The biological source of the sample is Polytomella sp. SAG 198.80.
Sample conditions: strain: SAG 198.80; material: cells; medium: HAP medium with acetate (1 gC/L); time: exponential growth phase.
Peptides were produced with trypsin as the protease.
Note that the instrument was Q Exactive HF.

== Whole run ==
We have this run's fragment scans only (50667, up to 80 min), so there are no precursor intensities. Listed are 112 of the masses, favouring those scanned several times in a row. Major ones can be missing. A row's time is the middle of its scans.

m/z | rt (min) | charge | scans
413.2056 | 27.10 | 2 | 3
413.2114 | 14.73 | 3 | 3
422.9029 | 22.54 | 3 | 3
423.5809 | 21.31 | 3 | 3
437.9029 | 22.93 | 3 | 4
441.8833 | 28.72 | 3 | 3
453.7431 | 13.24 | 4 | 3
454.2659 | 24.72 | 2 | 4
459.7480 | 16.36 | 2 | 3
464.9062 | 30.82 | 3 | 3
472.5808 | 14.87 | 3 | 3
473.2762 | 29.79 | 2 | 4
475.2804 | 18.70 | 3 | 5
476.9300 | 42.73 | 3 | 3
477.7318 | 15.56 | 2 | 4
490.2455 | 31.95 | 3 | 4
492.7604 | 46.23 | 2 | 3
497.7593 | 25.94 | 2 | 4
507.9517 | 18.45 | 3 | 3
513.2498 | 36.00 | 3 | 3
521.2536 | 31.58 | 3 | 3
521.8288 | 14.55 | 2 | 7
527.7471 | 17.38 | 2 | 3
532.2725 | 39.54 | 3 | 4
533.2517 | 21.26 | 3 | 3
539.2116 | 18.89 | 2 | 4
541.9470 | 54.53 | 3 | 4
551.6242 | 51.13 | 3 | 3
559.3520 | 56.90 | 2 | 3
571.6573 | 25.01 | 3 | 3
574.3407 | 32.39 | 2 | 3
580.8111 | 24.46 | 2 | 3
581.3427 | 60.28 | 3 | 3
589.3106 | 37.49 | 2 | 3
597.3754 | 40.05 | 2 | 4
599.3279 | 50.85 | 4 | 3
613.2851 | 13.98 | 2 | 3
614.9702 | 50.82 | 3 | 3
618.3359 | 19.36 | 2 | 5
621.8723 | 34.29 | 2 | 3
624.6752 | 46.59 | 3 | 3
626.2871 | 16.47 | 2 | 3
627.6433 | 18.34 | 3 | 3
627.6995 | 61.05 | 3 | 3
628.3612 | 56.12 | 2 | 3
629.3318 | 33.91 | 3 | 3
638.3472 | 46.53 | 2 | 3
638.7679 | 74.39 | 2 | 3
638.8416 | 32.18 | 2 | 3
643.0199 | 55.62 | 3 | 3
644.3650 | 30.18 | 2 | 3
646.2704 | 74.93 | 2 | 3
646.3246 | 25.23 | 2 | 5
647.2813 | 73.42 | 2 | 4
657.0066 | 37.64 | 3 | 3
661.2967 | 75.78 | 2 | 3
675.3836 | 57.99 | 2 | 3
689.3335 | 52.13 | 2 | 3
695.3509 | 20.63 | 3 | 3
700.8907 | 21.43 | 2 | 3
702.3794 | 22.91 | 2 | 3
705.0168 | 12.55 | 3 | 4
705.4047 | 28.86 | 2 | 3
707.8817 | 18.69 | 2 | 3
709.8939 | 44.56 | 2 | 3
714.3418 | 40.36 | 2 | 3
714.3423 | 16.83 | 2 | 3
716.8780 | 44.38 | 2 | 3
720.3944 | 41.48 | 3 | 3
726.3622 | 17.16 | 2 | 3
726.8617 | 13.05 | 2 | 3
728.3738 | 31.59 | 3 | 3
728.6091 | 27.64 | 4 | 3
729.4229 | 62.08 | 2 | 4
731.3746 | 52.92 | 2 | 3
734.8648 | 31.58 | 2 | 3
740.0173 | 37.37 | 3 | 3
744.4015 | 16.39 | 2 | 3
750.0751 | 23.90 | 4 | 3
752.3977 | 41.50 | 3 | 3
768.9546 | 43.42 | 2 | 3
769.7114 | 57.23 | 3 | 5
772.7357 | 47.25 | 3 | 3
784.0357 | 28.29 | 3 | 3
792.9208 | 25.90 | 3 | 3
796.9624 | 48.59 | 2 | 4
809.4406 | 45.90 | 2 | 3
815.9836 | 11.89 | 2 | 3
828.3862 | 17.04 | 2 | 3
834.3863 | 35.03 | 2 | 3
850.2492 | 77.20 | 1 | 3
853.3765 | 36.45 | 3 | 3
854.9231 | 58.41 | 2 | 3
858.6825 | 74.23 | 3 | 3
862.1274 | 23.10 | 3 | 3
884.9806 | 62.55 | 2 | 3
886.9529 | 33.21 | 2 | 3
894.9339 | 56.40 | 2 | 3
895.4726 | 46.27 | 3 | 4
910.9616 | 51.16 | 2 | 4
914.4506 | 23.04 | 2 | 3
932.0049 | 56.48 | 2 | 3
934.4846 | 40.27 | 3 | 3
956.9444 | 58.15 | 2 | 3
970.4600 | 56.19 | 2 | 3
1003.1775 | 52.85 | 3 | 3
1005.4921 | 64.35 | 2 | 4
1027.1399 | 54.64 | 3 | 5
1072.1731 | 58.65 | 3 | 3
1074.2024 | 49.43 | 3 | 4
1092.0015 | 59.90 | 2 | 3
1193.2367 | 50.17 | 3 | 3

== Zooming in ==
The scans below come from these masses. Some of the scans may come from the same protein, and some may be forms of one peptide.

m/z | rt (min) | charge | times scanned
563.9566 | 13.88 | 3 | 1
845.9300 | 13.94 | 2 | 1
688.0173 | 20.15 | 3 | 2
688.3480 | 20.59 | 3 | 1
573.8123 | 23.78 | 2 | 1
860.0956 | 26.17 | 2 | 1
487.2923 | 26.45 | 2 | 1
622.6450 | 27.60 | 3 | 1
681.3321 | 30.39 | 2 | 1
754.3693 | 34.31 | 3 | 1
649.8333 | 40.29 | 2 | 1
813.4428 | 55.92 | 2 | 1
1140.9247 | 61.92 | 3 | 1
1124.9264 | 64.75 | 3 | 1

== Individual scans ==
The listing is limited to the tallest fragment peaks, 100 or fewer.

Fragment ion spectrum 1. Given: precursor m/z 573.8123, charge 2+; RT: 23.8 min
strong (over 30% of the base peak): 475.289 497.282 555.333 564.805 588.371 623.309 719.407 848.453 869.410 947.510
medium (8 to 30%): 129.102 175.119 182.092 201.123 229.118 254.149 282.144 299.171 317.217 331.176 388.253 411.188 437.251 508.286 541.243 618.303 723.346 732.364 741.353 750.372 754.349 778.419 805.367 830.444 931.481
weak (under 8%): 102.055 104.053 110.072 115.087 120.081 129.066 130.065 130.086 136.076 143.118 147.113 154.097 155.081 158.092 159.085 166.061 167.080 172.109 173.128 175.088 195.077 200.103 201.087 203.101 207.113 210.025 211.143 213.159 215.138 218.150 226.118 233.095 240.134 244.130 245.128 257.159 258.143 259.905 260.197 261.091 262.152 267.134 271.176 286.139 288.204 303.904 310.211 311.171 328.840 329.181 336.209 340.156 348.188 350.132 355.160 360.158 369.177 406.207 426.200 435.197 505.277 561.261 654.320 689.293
Fragment ions: 147.113 = y(1) | 260.197 = y(2) | 317.217 = y(3) | 388.253 = y(4) | 588.371 = y(6) | 719.407 = y(7) | 848.453 = y(8) | 200.103 = b(2) | 299.171 = b(3) | 129.102 = y(1)-H2O | 130.086 = y(1)-NH3 | 830.444 = y(8)-H2O | 182.092 = b(2)-H2O | 282.144 = b(3)-NH3 | 411.188 = b(4)-NH3 | 541.243 = b(5)-H2O | 741.353 = b(7)-H2O | 869.410 = b(9)-H2O | 172.109 = a(2) | 271.176 = a(3) | 564.805 = p-H2O++ | 129.066 = int. AG | 173.128 = int. VT-CO | 201.123 = int. VT | 229.118 = int. VE | 233.095 = int. EM-CO | 261.091 = int. EM | 329.181 = int. VTAG | 360.158 = int. VEM | 102.055 = imm(E) | 104.053 = imm(M)
Hits:
1. QAVEMVTAGLK (99%)
Protein: isocitrate lyase (PPAR00522_LOCUS6380, A0A7S0UV70, Polytomella parva)

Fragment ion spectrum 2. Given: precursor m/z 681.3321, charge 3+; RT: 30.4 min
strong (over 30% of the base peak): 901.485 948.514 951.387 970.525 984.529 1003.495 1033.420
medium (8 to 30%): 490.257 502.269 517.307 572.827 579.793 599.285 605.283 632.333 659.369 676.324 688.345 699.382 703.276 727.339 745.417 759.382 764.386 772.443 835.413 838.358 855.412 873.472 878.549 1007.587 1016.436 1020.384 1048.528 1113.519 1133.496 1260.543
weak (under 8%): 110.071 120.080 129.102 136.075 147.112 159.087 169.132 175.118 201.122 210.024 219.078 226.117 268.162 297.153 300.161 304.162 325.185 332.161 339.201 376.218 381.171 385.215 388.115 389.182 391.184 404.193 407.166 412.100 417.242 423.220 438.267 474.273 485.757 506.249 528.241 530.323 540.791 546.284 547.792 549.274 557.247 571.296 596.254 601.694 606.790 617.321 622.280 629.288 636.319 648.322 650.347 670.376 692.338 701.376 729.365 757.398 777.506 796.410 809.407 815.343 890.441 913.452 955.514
Fragment ions: 175.118 = y(1) | 517.307 = y(5) | 632.333 = y(6) | 745.417 = y(7) | 873.472 = y(8) | 970.525 = y(9) | 913.452 = y(17)++ | 540.791 = y(10)-H2O++ | 120.080 = imm(F)
Hits:
1. TDPPADFAQ(+0.98)QPQLDAASIR (40%)
2. TDPPADFAQQ(+0.98)PQLDAASIR (30%)
3. TDPPADFAQQPQLDAASIR via the M+1 peak (20%)
Protein: NADP-dependent oxidoreductase domain-containing protein (PPAR00522_LOCUS13246, A0A7S0V932, Polytomella parva)

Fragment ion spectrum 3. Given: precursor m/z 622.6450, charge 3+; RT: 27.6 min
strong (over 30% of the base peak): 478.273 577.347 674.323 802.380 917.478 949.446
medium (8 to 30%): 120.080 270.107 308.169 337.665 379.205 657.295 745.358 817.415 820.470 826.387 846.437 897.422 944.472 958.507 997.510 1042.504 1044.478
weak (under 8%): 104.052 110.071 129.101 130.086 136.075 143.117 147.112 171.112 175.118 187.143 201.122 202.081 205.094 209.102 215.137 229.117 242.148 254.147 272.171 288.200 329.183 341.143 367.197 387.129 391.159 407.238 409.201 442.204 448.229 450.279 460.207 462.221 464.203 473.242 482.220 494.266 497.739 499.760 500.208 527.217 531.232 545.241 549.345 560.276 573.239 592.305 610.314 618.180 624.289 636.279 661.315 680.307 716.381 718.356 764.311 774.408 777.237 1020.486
Fragment ions: 175.118 = y(1) | 288.200 = y(2) | 448.229 = y(3) | 674.323 = y(5) | 337.665 = y(5)++ | 745.358 = y(6) | 802.380 = y(7) | 949.446 = y(8) | 1020.486 = y(9) | 209.102 = b(2) | 308.169 = b(3) | 379.205 = b(4) | 478.273 = b(5) | 577.347 = b(6) | 846.437 = b(9) | 917.478 = b(10) | 657.295 = y(5)-NH3 | 450.279 = a(5) | 549.345 = a(6) | 143.117 = int. VA-CO | 171.112 = int. VA | 205.094 = int. FG | 254.147 = int. VPG | 270.107 = int. PGD | 341.143 = int. PGDA | 387.129 = int. PEC(+57.02) | 391.159 = int. GDAF | 407.238 = int. HVAV | 110.071 = imm(H) | 120.080 = imm(F)
Hits:
1. AHVAVVPGDAFGAPEC(+57.02)IR (99%)
Protein: Aminotransferase class I/classII large domain-containing protein (PPAR00522_LOCUS736, A0A7S0UML8, Polytomella parva)

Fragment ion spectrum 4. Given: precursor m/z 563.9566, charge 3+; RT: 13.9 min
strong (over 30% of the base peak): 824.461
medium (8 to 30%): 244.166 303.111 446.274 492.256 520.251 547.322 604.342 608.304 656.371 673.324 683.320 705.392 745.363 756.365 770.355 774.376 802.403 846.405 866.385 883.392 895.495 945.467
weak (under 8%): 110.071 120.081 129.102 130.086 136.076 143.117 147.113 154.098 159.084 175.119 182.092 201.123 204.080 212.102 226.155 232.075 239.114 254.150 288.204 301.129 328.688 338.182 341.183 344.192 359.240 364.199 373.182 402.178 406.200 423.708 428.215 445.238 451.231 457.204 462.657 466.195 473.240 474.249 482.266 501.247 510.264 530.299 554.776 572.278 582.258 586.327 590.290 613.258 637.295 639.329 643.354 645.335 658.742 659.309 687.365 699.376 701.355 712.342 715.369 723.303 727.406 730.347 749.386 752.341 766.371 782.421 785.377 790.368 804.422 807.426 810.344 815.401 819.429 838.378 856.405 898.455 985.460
Fragment ions: 175.119 = y(1) | 288.204 = y(2) | 359.240 = y(3) | 446.274 = y(4) | 547.322 = y(5) | 604.342 = y(6) | 705.392 = y(7) | 819.429 = y(8) | 510.264 = b(5) | 673.324 = b(6) | 774.376 = b(7) | 985.460 = b(9) | 572.278 = b(11)++ | 530.299 = y(5)-NH3 | 586.327 = y(6)-H2O | 687.365 = y(7)-H2O | 344.192 = y(7)-H2O++ | 802.403 = y(8)-NH3 | 701.355 = y(13)-NH3++ | 254.150 = b(3)-H2O | 492.256 = b(5)-H2O | 756.365 = b(7)-H2O | 244.166 = a(3) | 645.335 = a(6) | 402.178 = int. THY | 110.071 = imm(H) | 136.076 = imm(Y)
Hits:
1. TGITHYTPNTGTSALR (99%)
Protein: Aminotransferase class I/classII large domain-containing protein (PPAR00522_LOCUS736, A0A7S0UML8, Polytomella parva)

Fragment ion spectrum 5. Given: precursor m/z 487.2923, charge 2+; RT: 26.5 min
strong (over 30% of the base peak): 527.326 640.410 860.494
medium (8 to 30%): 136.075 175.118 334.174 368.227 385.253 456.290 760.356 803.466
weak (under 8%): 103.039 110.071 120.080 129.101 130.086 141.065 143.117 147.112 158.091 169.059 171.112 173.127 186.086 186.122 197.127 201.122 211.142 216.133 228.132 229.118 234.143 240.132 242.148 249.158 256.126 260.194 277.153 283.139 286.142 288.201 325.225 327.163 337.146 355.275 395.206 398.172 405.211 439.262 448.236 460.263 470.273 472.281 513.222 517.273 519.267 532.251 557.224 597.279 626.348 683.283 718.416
Fragment ions: 175.118 = y(1) | 288.201 = y(2) | 385.253 = y(3) | 456.290 = y(4) | 527.326 = y(5) | 640.410 = y(6) | 803.466 = y(7) | 860.494 = y(8) | 171.112 = b(2) | 334.174 = b(3) | 158.091 = y(1)-NH3 | 368.227 = y(3)-NH3 | 439.262 = y(4)-NH3 | 143.117 = a(2) | 211.142 = int. PI | 240.132 = int. AAP | 249.158 = int. YL-CO | 277.153 = int. YL | 405.211 = int. GYLA | 136.075 = imm(Y)
Hits:
1. LGYLAAPIR (99%)
Protein: Aminotransferase class I/classII large domain-containing protein (PPAR00522_LOCUS736, A0A7S0UML8, Polytomella parva)

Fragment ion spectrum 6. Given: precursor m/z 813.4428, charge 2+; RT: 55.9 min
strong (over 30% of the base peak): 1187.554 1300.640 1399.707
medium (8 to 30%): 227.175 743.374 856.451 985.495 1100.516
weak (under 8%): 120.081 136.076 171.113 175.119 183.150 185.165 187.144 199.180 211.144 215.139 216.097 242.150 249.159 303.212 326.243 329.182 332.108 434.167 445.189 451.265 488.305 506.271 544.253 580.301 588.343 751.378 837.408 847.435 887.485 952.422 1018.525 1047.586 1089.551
Fragment ions: 175.119 = y(1) | 451.265 = y(3) | 743.374 = y(5) | 856.451 = y(6) | 985.495 = y(7) | 1100.516 = y(8) | 1187.554 = y(9) | 1300.640 = y(10) | 1399.707 = y(11) | 227.175 = b(2) | 326.243 = b(3) | 199.180 = a(2) | 332.108 = int. SDE | 445.189 = int. LSDE | 136.076 = imm(Y)
Hits:
1. LLVLSDEIYEYIR (99%)
Protein: Aminotransferase class I/classII large domain-containing protein (PPAR00522_LOCUS736, A0A7S0UML8, Polytomella parva)

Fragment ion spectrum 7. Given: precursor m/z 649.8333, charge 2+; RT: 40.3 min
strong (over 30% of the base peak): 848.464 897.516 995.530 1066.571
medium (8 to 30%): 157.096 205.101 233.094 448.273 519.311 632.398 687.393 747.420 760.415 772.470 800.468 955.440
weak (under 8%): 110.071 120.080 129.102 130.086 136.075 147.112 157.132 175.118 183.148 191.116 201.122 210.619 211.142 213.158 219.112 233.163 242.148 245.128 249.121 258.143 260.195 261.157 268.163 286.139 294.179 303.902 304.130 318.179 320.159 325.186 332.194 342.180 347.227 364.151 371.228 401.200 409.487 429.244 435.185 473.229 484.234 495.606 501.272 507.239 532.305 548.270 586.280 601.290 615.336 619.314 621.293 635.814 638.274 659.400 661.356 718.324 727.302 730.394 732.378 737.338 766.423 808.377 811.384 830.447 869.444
Fragment ions: 147.112 = y(1) | 260.195 = y(2) | 347.227 = y(3) | 448.273 = y(4) | 519.311 = y(5) | 632.398 = y(6) | 747.420 = y(7) | 848.464 = y(8) | 995.530 = y(9) | 1066.571 = y(10) | 233.094 = b(2) | 304.130 = b(3) | 129.102 = y(1)-H2O | 130.086 = y(1)-NH3 | 730.394 = y(7)-NH3 | 205.101 = a(2) | 191.116 = int. AF-CO | 201.122 = int. SL | 219.112 = int. AF | 249.121 = int. FT | 320.159 = int. AFT | 364.151 = int. FTD | 401.200 = int. TDLA | 435.185 = int. AFTD | 120.080 = imm(F)
Hits:
1. TMAFTDLATSLK (99%)
Protein: Aminotransferase class I/classII large domain-containing protein (PPAR00522_LOCUS736, A0A7S0UML8, Polytomella parva)

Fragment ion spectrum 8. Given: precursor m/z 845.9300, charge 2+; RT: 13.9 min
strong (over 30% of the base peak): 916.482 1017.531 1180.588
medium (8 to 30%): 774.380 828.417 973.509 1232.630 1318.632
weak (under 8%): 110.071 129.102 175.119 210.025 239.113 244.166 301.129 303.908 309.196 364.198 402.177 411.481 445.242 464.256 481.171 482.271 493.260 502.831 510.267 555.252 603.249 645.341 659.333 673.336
Fragment ions: 175.119 = y(1) | 916.482 = y(9) | 1017.531 = y(10) | 1180.588 = y(11) | 659.333 = y(12)++ | 510.267 = b(5) | 673.336 = b(6) | 774.380 = b(7) | 244.166 = a(3) | 482.271 = a(5) | 239.113 = int. TH | 301.129 = int. HY | 402.177 = int. THY | 110.071 = imm(H)
Hits:
1. TGITHYTPNTGTSALR via the M+1 peak (90%)
Protein: Aminotransferase class I/classII large domain-containing protein (PPAR00522_LOCUS736, A0A7S0UML8, Polytomella parva)

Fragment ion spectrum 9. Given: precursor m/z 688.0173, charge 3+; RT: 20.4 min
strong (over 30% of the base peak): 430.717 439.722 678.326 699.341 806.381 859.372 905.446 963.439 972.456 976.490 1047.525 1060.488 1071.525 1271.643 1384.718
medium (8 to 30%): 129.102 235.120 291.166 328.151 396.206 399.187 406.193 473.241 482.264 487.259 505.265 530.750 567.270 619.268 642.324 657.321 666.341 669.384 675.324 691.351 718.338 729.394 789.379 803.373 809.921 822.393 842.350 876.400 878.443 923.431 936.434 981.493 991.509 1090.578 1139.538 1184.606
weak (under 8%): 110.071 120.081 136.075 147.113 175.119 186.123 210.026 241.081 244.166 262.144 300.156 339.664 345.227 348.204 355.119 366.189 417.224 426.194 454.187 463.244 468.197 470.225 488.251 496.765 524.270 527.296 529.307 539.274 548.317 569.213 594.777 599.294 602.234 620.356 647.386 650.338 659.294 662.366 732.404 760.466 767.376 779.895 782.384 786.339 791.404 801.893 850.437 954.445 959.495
Fragment ions: none made
Hits: no confident match

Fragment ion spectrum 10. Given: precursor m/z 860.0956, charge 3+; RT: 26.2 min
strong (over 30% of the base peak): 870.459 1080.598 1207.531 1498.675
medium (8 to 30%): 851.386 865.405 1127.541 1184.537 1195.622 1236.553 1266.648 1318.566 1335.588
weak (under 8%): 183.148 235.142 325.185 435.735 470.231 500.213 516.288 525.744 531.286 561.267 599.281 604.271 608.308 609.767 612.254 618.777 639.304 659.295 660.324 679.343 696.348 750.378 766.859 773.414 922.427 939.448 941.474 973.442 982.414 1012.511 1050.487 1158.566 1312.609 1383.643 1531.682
Fragment ions: 531.286 = y(4) | 660.324 = y(5) | 773.414 = y(6) | 435.735 = y(7)++ | 1080.598 = y(9) | 1195.622 = y(10) | 1266.648 = y(11) | 1158.566 = y(22)++ | 516.288 = b(4) | 870.459 = b(8) | 941.474 = b(9) | 1012.511 = b(10) | 1127.541 = b(11) | 1184.537 = b(12) | 1312.609 = b(13) | 1383.643 = b(14) | 1498.675 = b(15) | 235.142 = a(2) | 608.308 = int. PRPGAE | 696.348 = int. PLEEQV
Hits:
1. YVPRPGAEAADGQADPIPLEEQVR (99%)
Protein: NADP-dependent oxidoreductase domain-containing protein (PPAR00522_LOCUS13246, A0A7S0V932, Polytomella parva)

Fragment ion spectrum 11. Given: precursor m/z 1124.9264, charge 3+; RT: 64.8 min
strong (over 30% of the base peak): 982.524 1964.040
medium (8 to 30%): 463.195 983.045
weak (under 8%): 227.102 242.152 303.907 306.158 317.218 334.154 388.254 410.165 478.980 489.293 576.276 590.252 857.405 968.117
Fragment ions: 317.218 = y(3) | 388.254 = y(4) | 489.293 = y(5) | 1964.040 = y(20) | 982.524 = y(20)++ | 334.154 = b(2) | 463.195 = b(3) | 576.276 = b(4) | 306.158 = a(2)
Hits:
1. FWELLQTNTYIPALGALTGHQAVEMVTAGLK (60%)
Protein: isocitrate lyase (PPAR00522_LOCUS6380, A0A7S0UV70, Polytomella parva), if the peptide is right

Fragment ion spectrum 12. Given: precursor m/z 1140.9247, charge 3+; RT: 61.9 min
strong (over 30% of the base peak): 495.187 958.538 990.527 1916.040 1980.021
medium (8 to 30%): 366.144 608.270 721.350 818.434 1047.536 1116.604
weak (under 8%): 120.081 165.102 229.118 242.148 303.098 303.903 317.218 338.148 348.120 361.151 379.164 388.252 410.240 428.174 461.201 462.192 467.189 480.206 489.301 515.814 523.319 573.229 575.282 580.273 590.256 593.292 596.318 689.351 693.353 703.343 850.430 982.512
Fragment ions: 317.218 = y(3) | 388.252 = y(4) | 489.301 = y(5) | 990.527 = y(20)++ | 366.144 = b(2) | 495.187 = b(3) | 608.270 = b(4) | 721.350 = b(5) | 590.256 = b(4)-H2O | 703.343 = b(5)-H2O | 338.148 = a(2) | 467.189 = a(3) | 580.273 = a(4) | 693.353 = a(5) | 229.118 = int. VE | 242.148 = int. LQ | 348.120 = int. W(+31.99)E | 410.240 = int. PALGA | 461.201 = int. W(+31.99)EL | 480.206 = int. TNTY | 523.319 = int. PALGAL | 120.081 = imm(F)
Hits:
1. FW(+31.99)ELLQTNTYIPALGALTGHQAVEM(+15.99)VTAGLK (40%)
Protein: isocitrate lyase (PPAR00522_LOCUS6380, A0A7S0UV70, Polytomella parva), if the peptide is right

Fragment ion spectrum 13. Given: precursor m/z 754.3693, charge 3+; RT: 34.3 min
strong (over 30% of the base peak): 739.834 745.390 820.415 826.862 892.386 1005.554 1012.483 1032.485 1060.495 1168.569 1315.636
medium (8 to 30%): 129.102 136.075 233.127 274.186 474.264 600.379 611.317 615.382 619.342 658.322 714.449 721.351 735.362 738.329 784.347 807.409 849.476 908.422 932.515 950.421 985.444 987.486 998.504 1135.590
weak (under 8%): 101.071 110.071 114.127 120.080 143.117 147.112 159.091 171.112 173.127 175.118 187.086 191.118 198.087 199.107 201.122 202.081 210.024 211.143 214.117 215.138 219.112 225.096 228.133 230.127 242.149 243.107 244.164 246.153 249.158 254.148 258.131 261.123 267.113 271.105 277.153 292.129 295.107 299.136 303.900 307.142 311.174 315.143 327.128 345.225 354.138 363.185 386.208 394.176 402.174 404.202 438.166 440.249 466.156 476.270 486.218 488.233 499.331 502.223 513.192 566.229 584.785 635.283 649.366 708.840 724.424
Fragment ions: 175.118 = y(1) | 246.153 = y(2) | 345.225 = y(3) | 474.264 = y(4) | 611.317 = y(5) | 1012.483 = y(8) | 1168.569 = y(10) | 584.785 = y(10)++ | 1315.636 = y(11) | 658.322 = y(11)++ | 708.840 = y(12)++ | 315.143 = b(3) | 950.421 = b(17)-NH3++ | 230.127 = a(2) | 402.174 = int. C(+57.02)QL | 101.071 = imm(Q) | 110.071 = imm(H) | 120.080 = imm(F) | 159.091 = imm(W)
Hits:
1. AWGVSNETTFGVC(+57.02)QLHEVAR (99%)
Protein: NADP-dependent oxidoreductase domain-containing protein (PPAR00522_LOCUS13246, A0A7S0V932, Polytomella parva)

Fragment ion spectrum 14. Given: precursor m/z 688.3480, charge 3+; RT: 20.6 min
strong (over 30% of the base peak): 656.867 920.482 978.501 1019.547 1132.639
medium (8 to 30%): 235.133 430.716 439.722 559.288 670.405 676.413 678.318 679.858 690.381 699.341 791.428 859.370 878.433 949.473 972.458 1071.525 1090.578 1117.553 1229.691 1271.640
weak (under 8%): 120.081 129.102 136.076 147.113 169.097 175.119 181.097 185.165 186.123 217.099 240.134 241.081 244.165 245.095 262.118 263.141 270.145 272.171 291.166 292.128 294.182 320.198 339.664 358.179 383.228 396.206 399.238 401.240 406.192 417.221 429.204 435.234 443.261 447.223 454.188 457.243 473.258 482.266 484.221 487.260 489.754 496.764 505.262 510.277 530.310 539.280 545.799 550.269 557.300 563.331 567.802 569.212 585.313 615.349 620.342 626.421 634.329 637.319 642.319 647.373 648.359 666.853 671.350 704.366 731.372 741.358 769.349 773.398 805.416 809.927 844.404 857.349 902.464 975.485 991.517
Fragment ions: 175.119 = y(1) | 678.318 = y(5) | 339.664 = y(5)++ | 396.206 = y(6)++ | 878.433 = y(7) | 439.722 = y(7)++ | 949.473 = y(8) | 358.179 = b(3) | 557.300 = b(11)++ | 1271.640 = b(13) | 773.398 = y(6)-H2O | 430.716 = y(7)-H2O++ | 136.076 = imm(Y)
Hits:
1. SNRPRTATSAAASLPYDQR via the M+1 peak (35%)
Protein: Uncharacterized protein (PPAR00522_LOCUS3095, A0A7S0YB33, Polytomella parva), if the peptide is right

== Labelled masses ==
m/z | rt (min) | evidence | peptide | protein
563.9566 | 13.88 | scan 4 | TGITHYTPNTGTSALR | Aminotransferase class I/classII large domain-containing protein (A0A7S0UML8)
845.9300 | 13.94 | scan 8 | TGITHYTPNTGTSALR via the M+1 peak | Aminotransferase class I/classII large domain-containing protein (A0A7S0UML8)
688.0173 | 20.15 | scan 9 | no label | -
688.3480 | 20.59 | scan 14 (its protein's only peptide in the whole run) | SNRPRTATSAAASLPYDQR via the M+1 peak (only a guess) | Uncharacterized protein (A0A7S0YB33), if the peptide is right (rests on one peptide)
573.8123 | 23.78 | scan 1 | QAVEMVTAGLK | isocitrate lyase (A0A7S0UV70)
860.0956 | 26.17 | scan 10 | YVPRPGAEAADGQADPIPLEEQVR | NADP-dependent oxidoreductase domain-containing protein (A0A7S0V932)
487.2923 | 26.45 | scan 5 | LGYLAAPIR | Aminotransferase class I/classII large domain-containing protein (A0A7S0UML8)
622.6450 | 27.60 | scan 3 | AHVAVVPGDAFGAPEC(+57.02)IR | Aminotransferase class I/classII large domain-containing protein (A0A7S0UML8)
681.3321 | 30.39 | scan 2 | TDPPADFAQ(+0.98)QPQLDAASIR (uncertain) | NADP-dependent oxidoreductase domain-containing protein (A0A7S0V932)
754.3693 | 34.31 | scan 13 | AWGVSNETTFGVC(+57.02)QLHEVAR | NADP-dependent oxidoreductase domain-containing protein (A0A7S0V932)
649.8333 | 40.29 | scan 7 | TMAFTDLATSLK | Aminotransferase class I/classII large domain-containing protein (A0A7S0UML8)
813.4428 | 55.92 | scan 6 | LLVLSDEIYEYIR | Aminotransferase class I/classII large domain-containing protein (A0A7S0UML8)
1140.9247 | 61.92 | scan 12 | FW(+31.99)ELLQTNTYIPALGALTGHQAVEM(+15.99)VTAGLK (only a guess) | isocitrate lyase (A0A7S0UV70), if the peptide is right
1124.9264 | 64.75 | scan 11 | FWELLQTNTYIPALGALTGHQAVEMVTAGLK (uncertain) | isocitrate lyase (A0A7S0UV70), if the peptide is right

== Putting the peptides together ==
- Scans 2, 10 and 13: 3 peptides of NADP-dependent oxidoreductase domain-containing protein (PPAR00522_LOCUS13246, A0A7S0V932, Polytomella parva). These scans cover residues 106-124, 159-182 and 195-214 of its 376 residues.
- Scans 3, 4, 5, 6, 7 and 8: 5 peptides of Aminotransferase class I/classII large domain-containing protein (PPAR00522_LOCUS736, A0A7S0UML8, Polytomella parva). These scans cover residues 62-73, 105-120, 245-257, 293-301 and 408-425 of its 456 residues.